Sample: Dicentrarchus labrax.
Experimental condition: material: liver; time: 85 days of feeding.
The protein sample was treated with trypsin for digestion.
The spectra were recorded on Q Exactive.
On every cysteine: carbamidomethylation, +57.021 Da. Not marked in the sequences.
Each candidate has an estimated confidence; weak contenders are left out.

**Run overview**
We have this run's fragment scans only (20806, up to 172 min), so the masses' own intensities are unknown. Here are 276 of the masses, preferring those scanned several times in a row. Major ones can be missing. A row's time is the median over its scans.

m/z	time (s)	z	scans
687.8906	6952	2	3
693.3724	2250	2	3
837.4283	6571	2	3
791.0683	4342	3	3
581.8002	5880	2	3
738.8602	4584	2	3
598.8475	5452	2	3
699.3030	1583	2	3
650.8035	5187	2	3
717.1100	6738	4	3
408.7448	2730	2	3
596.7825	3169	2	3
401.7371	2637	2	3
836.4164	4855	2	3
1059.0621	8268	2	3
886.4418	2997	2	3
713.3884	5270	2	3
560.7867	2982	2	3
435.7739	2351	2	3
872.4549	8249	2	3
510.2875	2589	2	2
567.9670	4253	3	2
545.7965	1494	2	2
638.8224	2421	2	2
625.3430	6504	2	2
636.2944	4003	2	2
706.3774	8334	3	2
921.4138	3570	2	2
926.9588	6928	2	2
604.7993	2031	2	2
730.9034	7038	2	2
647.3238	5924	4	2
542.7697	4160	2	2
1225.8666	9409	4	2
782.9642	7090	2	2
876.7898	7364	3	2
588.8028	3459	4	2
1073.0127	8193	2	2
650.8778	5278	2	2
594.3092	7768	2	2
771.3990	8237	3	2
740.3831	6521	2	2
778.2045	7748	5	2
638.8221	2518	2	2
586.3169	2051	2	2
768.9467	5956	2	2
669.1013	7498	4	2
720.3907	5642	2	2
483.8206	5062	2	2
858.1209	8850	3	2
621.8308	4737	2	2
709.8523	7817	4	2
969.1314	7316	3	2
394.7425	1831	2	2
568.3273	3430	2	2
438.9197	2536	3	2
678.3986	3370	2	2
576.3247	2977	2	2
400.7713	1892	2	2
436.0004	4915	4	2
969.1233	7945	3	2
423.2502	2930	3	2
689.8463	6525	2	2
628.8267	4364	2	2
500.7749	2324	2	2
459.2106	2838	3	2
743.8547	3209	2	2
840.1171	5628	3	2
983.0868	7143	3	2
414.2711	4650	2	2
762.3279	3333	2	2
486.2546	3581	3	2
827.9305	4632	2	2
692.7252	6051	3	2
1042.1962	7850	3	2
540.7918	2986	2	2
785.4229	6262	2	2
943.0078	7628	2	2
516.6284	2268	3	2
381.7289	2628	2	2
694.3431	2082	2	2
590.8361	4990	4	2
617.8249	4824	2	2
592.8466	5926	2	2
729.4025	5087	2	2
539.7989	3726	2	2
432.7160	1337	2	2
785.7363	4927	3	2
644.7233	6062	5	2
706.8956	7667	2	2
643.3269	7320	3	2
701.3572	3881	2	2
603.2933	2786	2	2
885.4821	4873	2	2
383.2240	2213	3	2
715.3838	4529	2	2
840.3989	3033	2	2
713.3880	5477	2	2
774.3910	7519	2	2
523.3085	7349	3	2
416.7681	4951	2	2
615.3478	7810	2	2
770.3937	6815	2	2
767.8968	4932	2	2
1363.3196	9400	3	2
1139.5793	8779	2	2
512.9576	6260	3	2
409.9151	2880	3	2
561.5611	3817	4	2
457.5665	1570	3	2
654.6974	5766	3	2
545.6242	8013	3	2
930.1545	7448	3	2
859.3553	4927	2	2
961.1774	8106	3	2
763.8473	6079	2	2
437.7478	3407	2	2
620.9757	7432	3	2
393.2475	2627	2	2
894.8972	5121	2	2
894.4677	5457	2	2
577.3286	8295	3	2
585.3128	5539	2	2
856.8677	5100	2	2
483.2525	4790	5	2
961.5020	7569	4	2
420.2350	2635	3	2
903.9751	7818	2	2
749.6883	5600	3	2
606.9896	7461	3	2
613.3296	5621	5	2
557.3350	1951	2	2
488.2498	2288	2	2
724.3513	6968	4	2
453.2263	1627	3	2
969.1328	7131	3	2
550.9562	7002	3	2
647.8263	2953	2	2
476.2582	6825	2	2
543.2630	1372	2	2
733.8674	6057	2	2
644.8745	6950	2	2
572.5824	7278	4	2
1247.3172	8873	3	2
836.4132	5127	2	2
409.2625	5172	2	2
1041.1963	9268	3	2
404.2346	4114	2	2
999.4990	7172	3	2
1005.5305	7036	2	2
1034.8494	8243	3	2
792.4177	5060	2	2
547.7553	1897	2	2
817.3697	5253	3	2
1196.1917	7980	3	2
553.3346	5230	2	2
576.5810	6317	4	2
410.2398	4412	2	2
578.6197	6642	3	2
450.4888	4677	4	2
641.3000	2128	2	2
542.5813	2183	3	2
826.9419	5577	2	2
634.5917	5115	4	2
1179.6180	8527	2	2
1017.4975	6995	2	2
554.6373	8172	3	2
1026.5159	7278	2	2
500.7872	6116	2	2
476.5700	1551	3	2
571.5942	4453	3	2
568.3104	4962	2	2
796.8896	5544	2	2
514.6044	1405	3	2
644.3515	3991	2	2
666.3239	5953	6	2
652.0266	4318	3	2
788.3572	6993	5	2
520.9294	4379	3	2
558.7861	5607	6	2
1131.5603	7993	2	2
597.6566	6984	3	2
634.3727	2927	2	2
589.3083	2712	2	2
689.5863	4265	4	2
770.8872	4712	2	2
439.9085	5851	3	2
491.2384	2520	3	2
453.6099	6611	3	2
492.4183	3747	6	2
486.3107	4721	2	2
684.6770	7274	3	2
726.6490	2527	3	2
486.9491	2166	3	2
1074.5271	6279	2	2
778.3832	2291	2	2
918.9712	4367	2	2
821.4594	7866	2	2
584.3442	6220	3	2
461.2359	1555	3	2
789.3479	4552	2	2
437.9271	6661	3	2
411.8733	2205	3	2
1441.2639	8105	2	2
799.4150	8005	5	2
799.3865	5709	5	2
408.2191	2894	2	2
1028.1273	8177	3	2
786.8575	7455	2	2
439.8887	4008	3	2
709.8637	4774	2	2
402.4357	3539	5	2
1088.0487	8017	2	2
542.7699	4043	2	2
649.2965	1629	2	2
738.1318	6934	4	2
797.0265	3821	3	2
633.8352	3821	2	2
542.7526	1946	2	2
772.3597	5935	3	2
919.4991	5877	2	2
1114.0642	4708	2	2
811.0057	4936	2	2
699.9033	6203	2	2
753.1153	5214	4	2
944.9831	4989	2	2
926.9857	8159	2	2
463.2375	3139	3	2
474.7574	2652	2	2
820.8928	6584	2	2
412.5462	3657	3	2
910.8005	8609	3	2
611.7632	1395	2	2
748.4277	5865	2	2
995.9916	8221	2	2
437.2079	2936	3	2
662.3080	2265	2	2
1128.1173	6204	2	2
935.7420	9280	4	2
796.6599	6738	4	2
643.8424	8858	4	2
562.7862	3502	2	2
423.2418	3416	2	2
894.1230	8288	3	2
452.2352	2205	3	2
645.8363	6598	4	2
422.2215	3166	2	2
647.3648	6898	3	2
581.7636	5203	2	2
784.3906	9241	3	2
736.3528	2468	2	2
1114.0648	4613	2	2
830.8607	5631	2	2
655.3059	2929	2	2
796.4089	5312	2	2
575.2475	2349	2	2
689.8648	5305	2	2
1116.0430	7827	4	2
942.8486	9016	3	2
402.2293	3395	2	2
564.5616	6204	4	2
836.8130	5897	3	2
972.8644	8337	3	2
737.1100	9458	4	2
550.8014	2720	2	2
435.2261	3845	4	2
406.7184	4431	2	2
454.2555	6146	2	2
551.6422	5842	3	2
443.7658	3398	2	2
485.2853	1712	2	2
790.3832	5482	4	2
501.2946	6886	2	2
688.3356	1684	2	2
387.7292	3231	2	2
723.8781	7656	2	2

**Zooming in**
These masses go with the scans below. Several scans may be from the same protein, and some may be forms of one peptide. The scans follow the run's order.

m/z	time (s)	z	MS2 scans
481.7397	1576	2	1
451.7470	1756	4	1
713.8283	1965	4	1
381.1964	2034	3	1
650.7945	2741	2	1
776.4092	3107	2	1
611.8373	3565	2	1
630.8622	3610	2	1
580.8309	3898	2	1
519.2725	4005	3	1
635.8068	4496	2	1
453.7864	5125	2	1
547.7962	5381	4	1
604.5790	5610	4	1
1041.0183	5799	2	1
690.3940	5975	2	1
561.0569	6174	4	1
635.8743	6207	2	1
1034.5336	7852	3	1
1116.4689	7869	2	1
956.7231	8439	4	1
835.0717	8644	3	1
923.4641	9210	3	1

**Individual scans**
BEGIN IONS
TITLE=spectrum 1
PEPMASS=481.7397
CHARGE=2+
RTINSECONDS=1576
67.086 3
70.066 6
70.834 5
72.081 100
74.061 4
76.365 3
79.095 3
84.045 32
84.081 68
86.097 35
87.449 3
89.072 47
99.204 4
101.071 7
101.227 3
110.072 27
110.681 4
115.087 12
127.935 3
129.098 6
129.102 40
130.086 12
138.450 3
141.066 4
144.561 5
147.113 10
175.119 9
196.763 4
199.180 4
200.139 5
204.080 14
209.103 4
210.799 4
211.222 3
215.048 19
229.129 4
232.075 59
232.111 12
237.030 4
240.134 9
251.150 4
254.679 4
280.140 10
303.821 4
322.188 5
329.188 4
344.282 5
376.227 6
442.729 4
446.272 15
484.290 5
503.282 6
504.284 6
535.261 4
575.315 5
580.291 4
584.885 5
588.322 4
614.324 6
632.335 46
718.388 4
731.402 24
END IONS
Suggested sequence: ACVGESLAR - high
Protein: Cytochrome P450 2G1 (LOC127363091, A0A8C4ENN1)
What each peak is:
175.12 y1
446.27 y4
575.32 y5
632.34 y6
731.40 y7
232.08 b2
229.13 y2-NH3
614.32 y6-H2O
204.08 a2
72.08 V immonium
84.05 E-H2O immonium
86.10 L/I immonium

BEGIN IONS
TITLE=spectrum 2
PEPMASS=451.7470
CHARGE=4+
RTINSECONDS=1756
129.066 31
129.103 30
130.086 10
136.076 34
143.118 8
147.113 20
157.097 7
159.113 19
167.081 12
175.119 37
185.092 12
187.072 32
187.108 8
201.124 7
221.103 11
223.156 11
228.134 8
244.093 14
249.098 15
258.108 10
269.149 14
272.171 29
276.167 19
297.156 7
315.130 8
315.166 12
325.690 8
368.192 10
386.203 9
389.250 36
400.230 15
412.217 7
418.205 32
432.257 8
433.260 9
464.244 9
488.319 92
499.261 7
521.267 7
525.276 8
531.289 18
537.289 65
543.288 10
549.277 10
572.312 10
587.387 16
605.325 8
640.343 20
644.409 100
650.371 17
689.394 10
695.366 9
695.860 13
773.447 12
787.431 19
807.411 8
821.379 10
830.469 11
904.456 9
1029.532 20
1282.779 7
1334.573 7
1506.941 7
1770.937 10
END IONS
Suggested sequence: LPSVQHINQHIHQPR - high
Protein: Death-associated protein (DAP1, E6ZIF3)
What each peak is:
175.12 y1
272.17 y2
400.23 y3
537.29 y4
269.15 y4 2+
650.37 y5
325.69 y5 2+
787.43 y6
1029.53 y8
640.34 y10 2+
695.86 y11-NH3 2+
297.16 int(SVQ-H2O)
315.17 int(SVQ)
412.22 int(PSVQ)
549.28 int(PSVQH)
Likely co-fragmented peptide: GREVTYDLQDR (3+, m/z 451.22): y3 418.21, y4 531.29, b5 543.29, b7 821.38

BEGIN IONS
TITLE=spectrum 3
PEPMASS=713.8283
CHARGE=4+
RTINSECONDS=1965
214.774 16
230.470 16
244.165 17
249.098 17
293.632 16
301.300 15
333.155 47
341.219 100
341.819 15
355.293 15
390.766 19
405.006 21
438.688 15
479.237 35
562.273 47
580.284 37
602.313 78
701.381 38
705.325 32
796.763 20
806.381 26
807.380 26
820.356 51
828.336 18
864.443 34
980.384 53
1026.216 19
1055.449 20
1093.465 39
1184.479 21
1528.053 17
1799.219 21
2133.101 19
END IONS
Suggested sequence: HQAAATPEPPQKDDDEEEYVSSSPPK - fairly high
Protein: Death-associated protein (DAP1, E6ZIF3)
What each peak is:
244.17 y2
341.22 y3
602.31 y6
701.38 y7
864.44 y8
479.24 b5
580.28 b6
806.38 b8
249.10 b2-NH3
562.27 b6-H2O
807.38 b8 iso1

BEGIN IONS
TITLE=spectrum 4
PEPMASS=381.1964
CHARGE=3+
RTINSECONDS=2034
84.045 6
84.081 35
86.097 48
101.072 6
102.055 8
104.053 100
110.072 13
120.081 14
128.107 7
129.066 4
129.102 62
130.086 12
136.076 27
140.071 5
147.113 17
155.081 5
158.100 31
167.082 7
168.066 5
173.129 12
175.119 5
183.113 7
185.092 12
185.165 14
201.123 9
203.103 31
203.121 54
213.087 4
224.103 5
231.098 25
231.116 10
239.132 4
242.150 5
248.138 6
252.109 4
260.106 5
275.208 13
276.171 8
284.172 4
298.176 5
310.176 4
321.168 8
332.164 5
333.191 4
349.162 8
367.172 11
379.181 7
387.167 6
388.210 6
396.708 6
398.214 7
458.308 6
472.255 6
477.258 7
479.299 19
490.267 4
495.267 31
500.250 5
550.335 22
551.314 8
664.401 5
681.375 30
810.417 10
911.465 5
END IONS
Suggested sequence: MVTEMAGFKK - high
Protein: Adenylosuccinate lyase (adsl, A0A8P4KE20)
What each peak is:
147.11 y1
275.21 y2
479.30 y4
550.34 y5
681.38 y6
810.42 y7
911.47 y8
231.12 b2
332.16 b3
129.10 y1-H2O
130.09 y1-NH3
396.71 y7-H2O 2+
203.12 a2
260.11 int(MAG)
333.19 int(GFK)
84.05 E-H2O immonium
84.08 K-NH3 immonium
102.06 E immonium
104.05 M immonium
120.08 F immonium

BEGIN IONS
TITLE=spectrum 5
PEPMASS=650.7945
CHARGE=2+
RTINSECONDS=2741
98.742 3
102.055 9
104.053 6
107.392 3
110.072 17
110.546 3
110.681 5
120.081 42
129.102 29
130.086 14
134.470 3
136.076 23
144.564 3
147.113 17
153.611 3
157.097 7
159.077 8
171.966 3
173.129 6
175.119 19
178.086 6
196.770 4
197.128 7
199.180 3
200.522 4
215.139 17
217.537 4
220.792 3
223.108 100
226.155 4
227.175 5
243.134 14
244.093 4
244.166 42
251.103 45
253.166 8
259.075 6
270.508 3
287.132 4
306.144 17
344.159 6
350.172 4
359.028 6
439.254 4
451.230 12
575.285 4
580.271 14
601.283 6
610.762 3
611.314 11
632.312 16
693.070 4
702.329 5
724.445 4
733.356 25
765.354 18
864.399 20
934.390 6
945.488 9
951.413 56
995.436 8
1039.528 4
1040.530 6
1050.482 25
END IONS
Suggested sequence: TGFMMTGANSQR - high
Protein: Sushi domain-containing protein (A0A8C4EDL8)
What each peak is:
175.12 y1
575.29 y5
632.31 y6
733.36 y7
864.40 y8
995.44 y9
159.08 b2
306.14 b3
104.05 M immonium
120.08 F immonium

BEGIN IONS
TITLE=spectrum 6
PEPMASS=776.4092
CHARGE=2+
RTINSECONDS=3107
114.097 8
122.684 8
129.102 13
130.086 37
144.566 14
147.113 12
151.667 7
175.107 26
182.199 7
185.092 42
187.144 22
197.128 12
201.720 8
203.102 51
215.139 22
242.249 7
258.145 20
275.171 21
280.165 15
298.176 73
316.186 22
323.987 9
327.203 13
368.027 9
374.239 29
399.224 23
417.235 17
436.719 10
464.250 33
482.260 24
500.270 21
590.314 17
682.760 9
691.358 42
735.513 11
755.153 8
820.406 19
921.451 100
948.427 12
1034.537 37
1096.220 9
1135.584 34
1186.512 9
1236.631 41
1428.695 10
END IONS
Suggested sequence: TTITTITETSEVQK - high
Protein: Epiplakin (A0A8P4G257)
What each peak is:
147.11 y1
275.17 y2
374.24 y3
590.31 y5
691.36 y6
820.41 y7
921.45 y8
1034.54 y9
1135.58 y10
1236.63 y11
203.10 b2
316.19 b3
417.24 b4
129.10 y1-H2O
130.09 y1-NH3
258.15 y2-NH3
185.09 b2-H2O
298.18 b3-H2O
399.22 b4-H2O
500.27 b5-H2O
175.11 a2
187.14 int(TI-CO)
197.13 int(TI-H2O)
215.14 int(TI)

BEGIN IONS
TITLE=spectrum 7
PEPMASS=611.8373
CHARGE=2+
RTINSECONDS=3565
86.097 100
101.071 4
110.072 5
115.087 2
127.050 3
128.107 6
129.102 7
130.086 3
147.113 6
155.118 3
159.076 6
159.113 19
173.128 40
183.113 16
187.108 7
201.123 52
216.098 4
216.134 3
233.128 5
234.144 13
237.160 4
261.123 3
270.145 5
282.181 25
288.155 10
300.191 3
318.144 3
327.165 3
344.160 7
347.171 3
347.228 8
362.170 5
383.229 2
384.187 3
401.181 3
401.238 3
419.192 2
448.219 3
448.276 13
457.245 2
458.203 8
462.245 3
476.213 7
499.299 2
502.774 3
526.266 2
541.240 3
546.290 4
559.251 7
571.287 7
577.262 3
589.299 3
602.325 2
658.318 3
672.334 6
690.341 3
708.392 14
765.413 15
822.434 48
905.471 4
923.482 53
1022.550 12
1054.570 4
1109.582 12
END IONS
Suggested sequence: ISVTGGPYTISK - high
Protein: Retinol dehydrogenase 3 (LOC127378845, A0A8C4HDH0)
What each peak is:
147.11 y1
234.14 y2
347.23 y3
448.28 y4
708.39 y6
765.41 y7
822.43 y8
923.48 y9
462.25 y9 2+
1022.55 y10
1109.58 y11
201.12 b2
300.19 b3
401.24 b4
129.10 y1-H2O
130.09 y1-NH3
216.13 y2-H2O
905.47 y9-H2O
502.77 y10-H2O 2+
546.29 y11-H2O 2+
183.11 b2-H2O
282.18 b3-H2O
383.23 b4-H2O
173.13 a2
159.08 int(TG)
159.11 int(SV-CO)
187.11 int(SV)
216.10 int(TGG)
233.13 int(PY-CO)
261.12 int(PY)
270.15 int(SVT-H2O)
288.16 int(SVT)
318.14 int(GPY)
344.16 int(PYT-H2O)
362.17 int(PYT)
419.19 int(GPYT)
86.10 L/I immonium

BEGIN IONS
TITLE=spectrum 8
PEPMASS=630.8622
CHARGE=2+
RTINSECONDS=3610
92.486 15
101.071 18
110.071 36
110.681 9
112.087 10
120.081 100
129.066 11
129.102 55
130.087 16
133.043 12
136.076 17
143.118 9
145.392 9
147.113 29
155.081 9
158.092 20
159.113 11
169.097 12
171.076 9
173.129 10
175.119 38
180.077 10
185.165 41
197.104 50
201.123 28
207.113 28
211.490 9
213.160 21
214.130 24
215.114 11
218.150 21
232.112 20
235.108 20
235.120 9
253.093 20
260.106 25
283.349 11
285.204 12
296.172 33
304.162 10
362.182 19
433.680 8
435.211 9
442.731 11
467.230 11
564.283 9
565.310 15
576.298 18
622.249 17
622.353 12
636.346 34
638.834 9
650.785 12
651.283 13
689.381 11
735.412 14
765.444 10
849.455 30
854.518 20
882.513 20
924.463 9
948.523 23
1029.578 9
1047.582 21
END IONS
Suggested sequence: GRVVNVASVFGR - high
Protein: Retinol dehydrogenase 3 (LOC127378845, A0A8C4HDH0)
What each peak is:
175.12 y1
565.31 y5
636.35 y6
735.41 y7
849.46 y8
948.52 y9
1047.58 y10
214.13 b2
882.51 b9
1029.58 b10
158.09 y1-NH3
215.11 y2-NH3
362.18 y3-NH3
197.10 b2-NH3
296.17 b3-NH3
285.20 a3
854.52 a9
622.35 precursor-NH3 2+
112.09 R-NH3 immonium
120.08 F immonium

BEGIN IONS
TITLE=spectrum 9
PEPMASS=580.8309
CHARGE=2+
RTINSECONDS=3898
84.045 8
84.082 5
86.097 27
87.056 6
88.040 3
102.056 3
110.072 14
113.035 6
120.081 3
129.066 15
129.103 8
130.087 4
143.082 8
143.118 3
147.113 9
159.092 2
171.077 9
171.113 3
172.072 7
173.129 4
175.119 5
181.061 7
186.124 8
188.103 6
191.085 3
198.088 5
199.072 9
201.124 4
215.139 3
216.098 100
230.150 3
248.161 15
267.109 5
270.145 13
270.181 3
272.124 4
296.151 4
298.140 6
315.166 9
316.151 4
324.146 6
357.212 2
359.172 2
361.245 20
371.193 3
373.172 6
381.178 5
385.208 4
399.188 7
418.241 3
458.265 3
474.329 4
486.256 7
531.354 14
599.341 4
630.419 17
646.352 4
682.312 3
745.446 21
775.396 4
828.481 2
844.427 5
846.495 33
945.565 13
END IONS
Suggested sequence: TNVTDVGILTK - high
Protein: Retinol dehydrogenase 3 (LOC127378845, A0A8C4HDH0)
What each peak is:
147.11 y1
248.16 y2
361.25 y3
474.33 y4
531.35 y5
630.42 y6
745.45 y7
846.50 y8
945.57 y9
216.10 b2
315.17 b3
129.10 y1-H2O
130.09 y1-NH3
230.15 y2-H2O
828.48 y8-H2O
198.09 b2-H2O
199.07 b2-NH3
298.14 b3-NH3
399.19 b4-NH3
188.10 a2
143.12 int(GI-CO)
171.11 int(GI)
173.13 int(VT-CO)
201.12 int(VT)
215.14 int(LT)
270.18 int(VGI)
272.12 int(DVG)
316.15 int(VTD)
373.17 int(TDVG)
385.21 int(DVGI)
84.08 K-NH3 immonium
86.10 L/I immonium
87.06 N immonium
88.04 D immonium

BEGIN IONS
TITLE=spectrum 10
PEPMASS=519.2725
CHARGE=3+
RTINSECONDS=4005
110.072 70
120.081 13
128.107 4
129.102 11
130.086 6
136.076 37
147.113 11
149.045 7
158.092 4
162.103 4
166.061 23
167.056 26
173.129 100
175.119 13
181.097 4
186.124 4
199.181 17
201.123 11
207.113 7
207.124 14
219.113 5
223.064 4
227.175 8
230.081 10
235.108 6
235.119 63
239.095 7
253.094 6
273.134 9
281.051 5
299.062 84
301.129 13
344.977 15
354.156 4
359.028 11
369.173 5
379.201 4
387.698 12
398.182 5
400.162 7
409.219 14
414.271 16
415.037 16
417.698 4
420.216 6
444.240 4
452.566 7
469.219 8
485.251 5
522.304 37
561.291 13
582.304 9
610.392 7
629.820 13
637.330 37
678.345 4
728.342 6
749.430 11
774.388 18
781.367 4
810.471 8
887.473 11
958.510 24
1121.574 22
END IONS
Suggested sequence: SLPHYALHDISFR - high
Protein: Cytochrome P450 2G1 (LOC127363091, A0A8C4ENN1)
What each peak is:
175.12 y1
409.22 y3
522.30 y4
637.33 y5
774.39 y6
387.70 y6 2+
887.47 y7
444.24 y7 2+
958.51 y8
1121.57 y9
561.29 y9 2+
629.82 y10 2+
420.22 y10 3+
678.35 y11 2+
452.57 y11 3+
201.12 b2
158.09 y1-NH3
173.13 a2
207.11 int(YA-CO)
207.12 int(PH-CO)
235.11 int(YA)
235.12 int(PH)
253.09 int(HD)
273.13 int(HY-CO)
301.13 int(HY)
398.18 int(PHY)
469.22 int(PHYA)
485.25 int(HYAL)
582.30 int(PHYAL)
110.07 H immonium
120.08 F immonium
136.08 Y immonium

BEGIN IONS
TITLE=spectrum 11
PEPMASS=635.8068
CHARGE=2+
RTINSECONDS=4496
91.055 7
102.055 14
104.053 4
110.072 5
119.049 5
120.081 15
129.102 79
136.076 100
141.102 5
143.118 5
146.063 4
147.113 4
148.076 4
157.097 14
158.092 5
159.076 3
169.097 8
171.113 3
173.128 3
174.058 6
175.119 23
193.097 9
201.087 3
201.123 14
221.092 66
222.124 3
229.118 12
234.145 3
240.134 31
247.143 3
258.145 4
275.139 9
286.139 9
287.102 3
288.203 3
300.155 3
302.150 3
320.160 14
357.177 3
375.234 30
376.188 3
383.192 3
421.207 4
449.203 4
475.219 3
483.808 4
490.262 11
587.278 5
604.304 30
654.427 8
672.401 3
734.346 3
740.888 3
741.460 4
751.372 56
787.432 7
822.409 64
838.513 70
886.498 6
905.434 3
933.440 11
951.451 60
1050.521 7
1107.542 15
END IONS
Suggested sequence: YGVEAFNDSLR - high
Protein: Retinol dehydrogenase 3 (LOC127378845, A0A8C4HDH0)
What each peak is:
175.12 y1
288.20 y2
375.23 y3
490.26 y4
604.30 y5
751.37 y6
376.19 y6 2+
822.41 y7
951.45 y8
1050.52 y9
1107.54 y10
221.09 b2
320.16 b3
449.20 b4
158.09 y1-NH3
587.28 y5-NH3
734.35 y6-NH3
933.44 y8-H2O
302.15 b3-H2O
193.10 a2
421.21 a4
129.10 int(GV-CO)
157.10 int(GV)
173.13 int(SL-CO)
201.09 int(EA)
201.12 int(SL)
229.12 int(VE)
286.14 int(GVE)
300.16 int(VEA)
357.18 int(GVEA)
102.06 E immonium
120.08 F immonium
136.08 Y immonium

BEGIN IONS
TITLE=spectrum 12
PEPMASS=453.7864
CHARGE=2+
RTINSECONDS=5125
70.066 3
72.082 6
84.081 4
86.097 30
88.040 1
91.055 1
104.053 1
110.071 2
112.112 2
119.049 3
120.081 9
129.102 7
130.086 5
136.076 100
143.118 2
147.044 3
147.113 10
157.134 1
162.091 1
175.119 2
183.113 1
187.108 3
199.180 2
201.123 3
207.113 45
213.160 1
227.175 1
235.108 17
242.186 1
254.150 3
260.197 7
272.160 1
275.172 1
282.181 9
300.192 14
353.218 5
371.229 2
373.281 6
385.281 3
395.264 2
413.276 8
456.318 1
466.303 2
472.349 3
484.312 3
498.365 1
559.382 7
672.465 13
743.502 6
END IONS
Suggested sequence: YALSVLIK - high
Protein: Cytochrome P450 2G1 (LOC127363091, A0A8C4ENN1)
What each peak is:
147.11 y1
260.20 y2
373.28 y3
472.35 y4
559.38 y5
672.47 y6
743.50 y7
235.11 b2
129.10 y1-H2O
130.09 y1-NH3
242.19 y2-H2O
207.11 a2
183.11 int(LS-H2O)
187.11 int(SV)
199.18 int(LI-CO)
201.12 int(LS)
213.16 int(VL)
227.18 int(LI)
254.15 int(ALS-H2O)
272.16 int(ALS)
282.18 int(LSV-H2O)
300.19 int(LSV)
371.23 int(ALSV)
413.28 int(LSVL)
72.08 V immonium
84.08 K-NH3 immonium
86.10 L/I immonium
136.08 Y immonium

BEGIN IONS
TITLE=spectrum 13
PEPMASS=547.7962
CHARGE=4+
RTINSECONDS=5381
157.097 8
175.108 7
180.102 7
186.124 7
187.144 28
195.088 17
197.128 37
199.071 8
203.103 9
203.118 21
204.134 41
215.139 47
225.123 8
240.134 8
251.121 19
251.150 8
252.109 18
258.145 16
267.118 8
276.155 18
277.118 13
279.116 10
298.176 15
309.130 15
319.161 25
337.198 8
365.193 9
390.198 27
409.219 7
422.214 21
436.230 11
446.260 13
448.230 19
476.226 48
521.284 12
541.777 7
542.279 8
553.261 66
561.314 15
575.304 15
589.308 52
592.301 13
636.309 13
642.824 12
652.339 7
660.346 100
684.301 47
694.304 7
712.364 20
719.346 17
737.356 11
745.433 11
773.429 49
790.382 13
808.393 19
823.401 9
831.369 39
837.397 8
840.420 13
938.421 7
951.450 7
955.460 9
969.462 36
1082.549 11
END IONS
Suggested sequence: EIGGHLAILTTIEQHEAVEK - fairly high
Protein: C-type lectin domain-containing protein (LOC127366840, A0A8C4DX03)
What each peak is:
276.16 y2
446.26 y4
575.30 y5
712.36 y6
840.42 y7
969.46 y8
1082.55 y9
541.78 y9 2+
592.30 y10 2+
642.82 y11 2+
258.15 y2-H2O
823.40 y7-NH3
951.45 y8-H2O
225.12 b2-H2O
476.23 b5-H2O
589.31 b6-H2O
660.35 b7-H2O
773.43 b8-H2O
215.14 a2
175.11 int(TT-CO)
203.10 int(TT)
251.15 int(HL)
252.11 int(GGH)
365.19 int(IGGH)
542.28 y9 2+ iso1
Likely co-fragmented peptide: GHNLVDTAFMYADGK (3+, m/z 546.92): b2 195.09, y2 204.13, b3 309.13, y3 319.16, y4 390.20, b4 422.21, b5 521.28, y5 553.26, b6 636.31, y6 684.30, b7 737.36, b8 808.39, y7 831.37, b9 955.46

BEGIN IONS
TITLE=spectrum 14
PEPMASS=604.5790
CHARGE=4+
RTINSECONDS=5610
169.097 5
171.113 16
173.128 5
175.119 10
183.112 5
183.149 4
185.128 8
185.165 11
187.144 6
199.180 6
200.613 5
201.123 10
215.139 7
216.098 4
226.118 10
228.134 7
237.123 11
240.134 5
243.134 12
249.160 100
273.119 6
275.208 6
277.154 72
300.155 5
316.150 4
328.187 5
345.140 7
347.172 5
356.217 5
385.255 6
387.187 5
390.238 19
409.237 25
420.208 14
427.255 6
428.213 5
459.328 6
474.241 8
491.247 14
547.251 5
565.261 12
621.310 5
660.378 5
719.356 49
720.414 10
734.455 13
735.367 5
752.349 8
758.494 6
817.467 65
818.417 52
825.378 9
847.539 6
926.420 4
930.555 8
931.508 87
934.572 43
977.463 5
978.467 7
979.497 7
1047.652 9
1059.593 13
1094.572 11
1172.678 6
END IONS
Suggested sequence: AVTGYKDPYTGNTISLFQALKK - fairly high
Protein: Epiplakin (A0A8P4G257)
What each peak is:
275.21 y2
459.33 y4
734.46 y6
847.54 y7
934.57 y8
1047.65 y9
171.11 b2
735.37 b7
977.46 b9-H2O

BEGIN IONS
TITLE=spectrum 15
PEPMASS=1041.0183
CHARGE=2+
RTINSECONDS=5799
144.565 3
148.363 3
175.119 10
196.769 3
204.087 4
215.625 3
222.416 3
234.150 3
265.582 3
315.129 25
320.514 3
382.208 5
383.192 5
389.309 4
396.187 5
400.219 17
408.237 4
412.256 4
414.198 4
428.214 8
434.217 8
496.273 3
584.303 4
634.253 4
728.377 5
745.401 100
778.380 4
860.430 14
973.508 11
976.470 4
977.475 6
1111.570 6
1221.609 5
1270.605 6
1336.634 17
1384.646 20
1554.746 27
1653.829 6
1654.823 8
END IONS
Suggested sequence: AGADIVGINCHLDPLTCVR - high
Protein: a variant or close relative of Hcy-binding domain-containing protein (A0A8C4NYQ9)
What each peak is:
175.12 y1
434.22 y3
745.40 y6
860.43 y7
973.51 y8
1270.61 y10
1384.65 y11
1554.75 y13
1653.83 y14
315.13 b4
428.21 b5
584.30 b7
1221.61 b12
1336.63 b13
728.38 y6-NH3
400.22 a5
1654.82 y14 iso1

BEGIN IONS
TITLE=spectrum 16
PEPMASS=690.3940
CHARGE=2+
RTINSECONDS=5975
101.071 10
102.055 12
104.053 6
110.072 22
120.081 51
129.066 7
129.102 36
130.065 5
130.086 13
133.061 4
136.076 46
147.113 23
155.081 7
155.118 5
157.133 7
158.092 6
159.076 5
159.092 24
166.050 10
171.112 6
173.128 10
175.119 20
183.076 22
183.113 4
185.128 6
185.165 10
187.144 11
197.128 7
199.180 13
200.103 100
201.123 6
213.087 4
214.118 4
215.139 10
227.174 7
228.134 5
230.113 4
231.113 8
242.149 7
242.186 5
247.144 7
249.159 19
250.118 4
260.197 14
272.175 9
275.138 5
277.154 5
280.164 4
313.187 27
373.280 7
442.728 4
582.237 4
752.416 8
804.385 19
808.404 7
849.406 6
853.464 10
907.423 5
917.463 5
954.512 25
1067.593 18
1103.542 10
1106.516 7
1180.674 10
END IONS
Suggested sequence: AQLLTTSYELLK - high
Protein: Spectrin beta chain (A0A8C4ES72)
What each peak is:
147.11 y1
260.20 y2
373.28 y3
752.42 y6
853.46 y7
954.51 y8
1067.59 y9
1180.67 y10
200.10 b2
313.19 b3
129.10 y1-H2O
130.09 y1-NH3
242.19 y2-H2O
183.08 b2-NH3
187.14 int(LT-CO)
197.13 int(LT-H2O)
199.18 int(LL-CO)
215.14 int(LT)
227.17 int(LL)
242.15 int(QL)
101.07 Q immonium
102.06 E immonium
136.08 Y immonium

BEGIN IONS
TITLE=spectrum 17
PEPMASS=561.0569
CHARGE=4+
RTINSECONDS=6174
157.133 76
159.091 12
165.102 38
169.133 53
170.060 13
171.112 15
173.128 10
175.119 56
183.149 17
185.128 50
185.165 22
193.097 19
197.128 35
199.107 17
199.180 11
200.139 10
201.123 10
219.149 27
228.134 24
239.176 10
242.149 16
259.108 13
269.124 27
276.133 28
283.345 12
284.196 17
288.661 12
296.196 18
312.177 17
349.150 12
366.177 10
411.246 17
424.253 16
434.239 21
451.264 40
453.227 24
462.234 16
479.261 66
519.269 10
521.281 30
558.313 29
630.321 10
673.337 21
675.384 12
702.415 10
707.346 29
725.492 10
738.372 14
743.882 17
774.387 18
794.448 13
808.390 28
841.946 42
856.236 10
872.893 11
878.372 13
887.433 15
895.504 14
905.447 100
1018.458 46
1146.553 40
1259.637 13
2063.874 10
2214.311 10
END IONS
Suggested sequence: ALVFQPVVQLKDETDFVHR - high
Protein: ATP-dependent 6-phosphofructokinase (A0A8C4GVZ2)
What each peak is:
175.12 y1
312.18 y2
411.25 y3
558.31 y4
673.34 y5
774.39 y6
1018.46 y8
1146.55 y9
1259.64 y10
630.32 y10 2+
743.88 y12 2+
841.95 y14 2+
185.13 b2
284.20 b3
157.13 a2
296.20 int(PVV)
424.25 int(QPVV)

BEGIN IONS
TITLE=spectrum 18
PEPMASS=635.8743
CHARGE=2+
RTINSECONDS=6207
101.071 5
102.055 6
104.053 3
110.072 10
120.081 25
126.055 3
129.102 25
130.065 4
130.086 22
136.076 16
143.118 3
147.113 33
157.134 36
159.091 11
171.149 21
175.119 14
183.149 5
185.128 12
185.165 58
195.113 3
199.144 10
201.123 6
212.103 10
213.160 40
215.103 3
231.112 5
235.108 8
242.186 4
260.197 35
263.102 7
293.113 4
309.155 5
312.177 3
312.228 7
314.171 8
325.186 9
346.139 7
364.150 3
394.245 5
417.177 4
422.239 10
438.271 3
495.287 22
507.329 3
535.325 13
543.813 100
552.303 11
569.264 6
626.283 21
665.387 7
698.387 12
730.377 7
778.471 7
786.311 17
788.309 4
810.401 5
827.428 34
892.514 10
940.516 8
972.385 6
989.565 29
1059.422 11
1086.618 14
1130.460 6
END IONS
Suggested sequence: ALPPNLLYEIK - high
Protein: 6-pyruvoyl tetrahydrobiopterin synthase (pts, A0A8P4GUM0)
What each peak is:
147.11 y1
260.20 y2
552.30 y4
665.39 y5
778.47 y6
892.51 y7
989.57 y8
495.29 y8 2+
1086.62 y9
543.81 y9 2+
185.13 b2
129.10 y1-H2O
130.09 y1-NH3
242.19 y2-H2O
157.13 a2
195.11 int(PP)
212.10 int(PN)
293.11 int(YE)
309.16 int(PPN)
325.19 int(PNL)
422.24 int(LPPN)
438.27 int(PNLL)
535.33 int(PPNLL)
698.39 int(PPNLLY)
730.38 int(PNLLYE)
102.06 E immonium
136.08 Y immonium

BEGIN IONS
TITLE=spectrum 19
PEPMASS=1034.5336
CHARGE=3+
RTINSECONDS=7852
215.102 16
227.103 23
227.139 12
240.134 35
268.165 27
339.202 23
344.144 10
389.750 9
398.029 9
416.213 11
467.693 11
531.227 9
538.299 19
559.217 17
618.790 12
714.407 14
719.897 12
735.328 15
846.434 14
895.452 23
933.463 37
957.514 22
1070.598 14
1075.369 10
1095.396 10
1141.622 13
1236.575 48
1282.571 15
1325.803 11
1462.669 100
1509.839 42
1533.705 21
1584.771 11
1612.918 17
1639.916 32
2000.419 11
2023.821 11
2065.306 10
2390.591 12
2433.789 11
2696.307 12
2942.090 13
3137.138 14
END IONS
Suggested sequence: PAVLTSRPQTGLSFLAPEPEDLEDLYSR - low
Protein: 26S proteasome regulatory subunit 6B (psmc4, A0A8C4DJ09), if the peptide is right
What each peak is:
538.30 y4
895.45 y7
1236.58 y10
618.79 y10 2+
1462.67 y12
1533.71 y13
268.17 b3
1639.92 b16

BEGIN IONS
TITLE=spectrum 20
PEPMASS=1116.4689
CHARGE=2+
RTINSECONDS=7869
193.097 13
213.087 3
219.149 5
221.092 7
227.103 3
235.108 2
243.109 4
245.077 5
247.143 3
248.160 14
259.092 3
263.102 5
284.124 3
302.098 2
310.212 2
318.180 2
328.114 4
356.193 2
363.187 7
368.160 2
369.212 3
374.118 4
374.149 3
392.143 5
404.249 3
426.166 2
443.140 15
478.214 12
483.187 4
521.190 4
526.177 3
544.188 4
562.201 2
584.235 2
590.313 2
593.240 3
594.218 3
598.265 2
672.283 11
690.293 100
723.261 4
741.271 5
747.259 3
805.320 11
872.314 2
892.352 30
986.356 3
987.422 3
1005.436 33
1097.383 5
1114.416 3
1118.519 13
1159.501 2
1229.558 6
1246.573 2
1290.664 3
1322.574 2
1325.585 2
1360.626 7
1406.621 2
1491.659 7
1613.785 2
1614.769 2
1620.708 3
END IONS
Suggested sequence: GYFDEEMNQILSDPDDDTK - high
Protein: Epiplakin (A0A8P4G257)
What each peak is:
248.16 y2
363.19 y3
478.21 y4
593.24 y5
690.29 y6
805.32 y7
892.35 y8
1005.44 y9
1118.52 y10
1246.57 y11
1360.63 y12
1491.66 y13
1620.71 y14
221.09 b2
368.16 b3
483.19 b4
741.27 b6
872.31 b7
986.36 b8
1114.42 b9
672.28 y6-H2O
987.42 y9-H2O
1229.56 y11-NH3
594.22 b5-H2O
723.26 b6-H2O
1097.38 b9-NH3
1322.57 b11-H2O
193.10 a2
213.09 int(DP)
235.11 int(FD-CO)
243.11 int(NQ)
245.08 int(DE)
259.09 int(EE)
263.10 int(FD)
328.11 int(DPD)
356.19 int(NQI)
374.12 int(DEE)
374.15 int(MNQ)
392.14 int(FDE)
426.17 int(YFD)
443.14 int(DPDD)
521.19 int(FDEE)
544.19 int(PDDDT)

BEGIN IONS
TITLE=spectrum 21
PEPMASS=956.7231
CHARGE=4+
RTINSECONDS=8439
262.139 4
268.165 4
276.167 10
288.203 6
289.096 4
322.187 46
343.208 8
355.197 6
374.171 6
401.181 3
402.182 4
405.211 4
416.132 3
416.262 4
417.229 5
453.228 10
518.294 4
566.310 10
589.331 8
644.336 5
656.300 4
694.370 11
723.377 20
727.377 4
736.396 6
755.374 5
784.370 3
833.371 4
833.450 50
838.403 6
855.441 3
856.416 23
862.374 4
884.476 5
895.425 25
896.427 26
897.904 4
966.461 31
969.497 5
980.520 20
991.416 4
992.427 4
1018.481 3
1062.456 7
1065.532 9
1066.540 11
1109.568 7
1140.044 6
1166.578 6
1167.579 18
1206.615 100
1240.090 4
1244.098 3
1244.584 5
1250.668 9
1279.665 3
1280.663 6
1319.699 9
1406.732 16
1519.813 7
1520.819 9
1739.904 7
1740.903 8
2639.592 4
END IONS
Suggested sequence: AHLMIQPLGFHTPECNHTGYLSLPEFPFALETR - high
Protein: a variant or close relative of Hcy-binding domain-containing protein (A0A8C4NYQ9)
What each peak is:
276.17 y2
405.21 y3
518.29 y4
589.33 y5
736.40 y6
833.45 y7
417.23 y7 2+
980.52 y8
1109.57 y9
1206.62 y10
1319.70 y11
1406.73 y12
1519.81 y13
1739.90 y15
322.19 b3
453.23 b4
566.31 b5
694.37 b6
1244.10 b22-H2O 2+
1244.58 b22-NH3 2+
268.17 int(PLG)
374.17 int(PEF)
1520.82 y13 iso1
1740.90 y15 iso1

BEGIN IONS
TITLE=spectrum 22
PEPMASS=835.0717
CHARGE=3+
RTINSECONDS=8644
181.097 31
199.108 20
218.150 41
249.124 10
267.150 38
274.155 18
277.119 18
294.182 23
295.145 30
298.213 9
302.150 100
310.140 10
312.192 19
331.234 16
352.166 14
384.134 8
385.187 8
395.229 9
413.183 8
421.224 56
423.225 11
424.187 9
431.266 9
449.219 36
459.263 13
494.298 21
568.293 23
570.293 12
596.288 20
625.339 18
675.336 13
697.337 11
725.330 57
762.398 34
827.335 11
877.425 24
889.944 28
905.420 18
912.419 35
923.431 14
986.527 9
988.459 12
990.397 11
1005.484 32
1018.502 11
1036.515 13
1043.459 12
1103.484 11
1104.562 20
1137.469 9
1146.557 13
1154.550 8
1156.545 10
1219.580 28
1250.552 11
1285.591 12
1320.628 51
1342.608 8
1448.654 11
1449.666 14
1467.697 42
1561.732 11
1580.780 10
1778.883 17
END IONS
Suggested sequence: none found

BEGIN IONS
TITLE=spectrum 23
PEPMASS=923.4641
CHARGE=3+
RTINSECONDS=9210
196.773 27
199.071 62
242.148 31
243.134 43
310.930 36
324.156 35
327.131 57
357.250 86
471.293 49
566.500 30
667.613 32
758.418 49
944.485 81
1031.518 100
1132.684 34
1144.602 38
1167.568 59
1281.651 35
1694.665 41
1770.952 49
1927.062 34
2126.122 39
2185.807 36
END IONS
Suggested sequence: DTQPPETVQSWIELLSGETWNPLK - fairly high
Protein: Golgi phosphoprotein 3 (GOLPH3, A0A8P4K988)
What each peak is:
357.25 y3
471.29 y4
758.42 y6
944.49 y8
1031.52 y9
1144.60 y10
199.07 b2-H2O
327.13 b3-H2O
243.13 int(IE)
324.16 int(PPE)

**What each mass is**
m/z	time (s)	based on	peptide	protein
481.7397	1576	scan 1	ACVGESLAR	Cytochrome P450 2G1 (A0A8C4ENN1)
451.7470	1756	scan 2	LPSVQHINQHIHQPR	DAP1
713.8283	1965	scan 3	HQAAATPEPPQKDDDEEEYVSSSPPK	DAP1
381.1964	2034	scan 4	MVTEMAGFKK	adsl
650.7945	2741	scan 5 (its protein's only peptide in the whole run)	TGFMMTGANSQR	Sushi domain-containing protein (A0A8C4EDL8) (rests on one peptide)
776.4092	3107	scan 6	TTITTITETSEVQK	Epiplakin (A0A8P4G257)
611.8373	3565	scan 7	ISVTGGPYTISK	Retinol dehydrogenase 3 (A0A8C4HDH0)
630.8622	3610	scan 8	GRVVNVASVFGR	Retinol dehydrogenase 3 (A0A8C4HDH0)
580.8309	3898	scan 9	TNVTDVGILTK	Retinol dehydrogenase 3 (A0A8C4HDH0)
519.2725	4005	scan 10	SLPHYALHDISFR	Cytochrome P450 2G1 (A0A8C4ENN1)
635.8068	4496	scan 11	YGVEAFNDSLR	Retinol dehydrogenase 3 (A0A8C4HDH0)
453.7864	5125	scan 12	YALSVLIK	Cytochrome P450 2G1 (A0A8C4ENN1)
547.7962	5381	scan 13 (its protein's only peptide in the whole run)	EIGGHLAILTTIEQHEAVEK	C-type lectin domain-containing protein (A0A8C4DX03) (rests on one peptide)
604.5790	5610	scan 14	AVTGYKDPYTGNTISLFQALKK	Epiplakin (A0A8P4G257)
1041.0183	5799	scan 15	AGADIVGINCHLDPLTCVR	a variant or close relative of Hcy-binding domain-containing protein (A0A8C4NYQ9)
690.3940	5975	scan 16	AQLLTTSYELLK	Spectrin beta chain (A0A8C4ES72)
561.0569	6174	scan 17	ALVFQPVVQLKDETDFVHR	ATP-dependent 6-phosphofructokinase (A0A8C4GVZ2)
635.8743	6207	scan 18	ALPPNLLYEIK	pts
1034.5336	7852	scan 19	PAVLTSRPQTGLSFLAPEPEDLEDLYSR (uncertain)	psmc4, if the peptide is right
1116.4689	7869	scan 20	GYFDEEMNQILSDPDDDTK	Epiplakin (A0A8P4G257)
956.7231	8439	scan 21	AHLMIQPLGFHTPECNHTGYLSLPEFPFALETR	a variant or close relative of Hcy-binding domain-containing protein (A0A8C4NYQ9)
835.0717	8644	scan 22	no label	-
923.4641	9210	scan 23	DTQPPETVQSWIELLSGETWNPLK	GOLPH3

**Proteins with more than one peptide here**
- Scans 1, 10 and 12: 3 peptides of Cytochrome P450 2G1 (LOC127363091, A0A8C4ENN1). These scans cover residues 310-317, 367-379 and 436-444 of its 492 residues.
- Scans 2 and 3: 2 peptides of Death-associated protein (DAP1, E6ZIF3). These scans cover residues 30-55 and 90-104 of its 105 residues.
- Scans 6, 14 and 20: 3 peptides of Epiplakin (A0A8P4G257). These scans cover residues 1827-1845, 2093-2106 and 2591-2612 of its 3775 residues.
- Scans 7, 8, 9 and 11: 4 peptides of Retinol dehydrogenase 3 (LOC127378845, A0A8C4HDH0). These scans cover residues 157-191 and 211-221 of its 319 residues.
- Scans 15 and 21: 2 peptides of Hcy-binding domain-containing protein (A0A8C4NYQ9) or of its close relatives.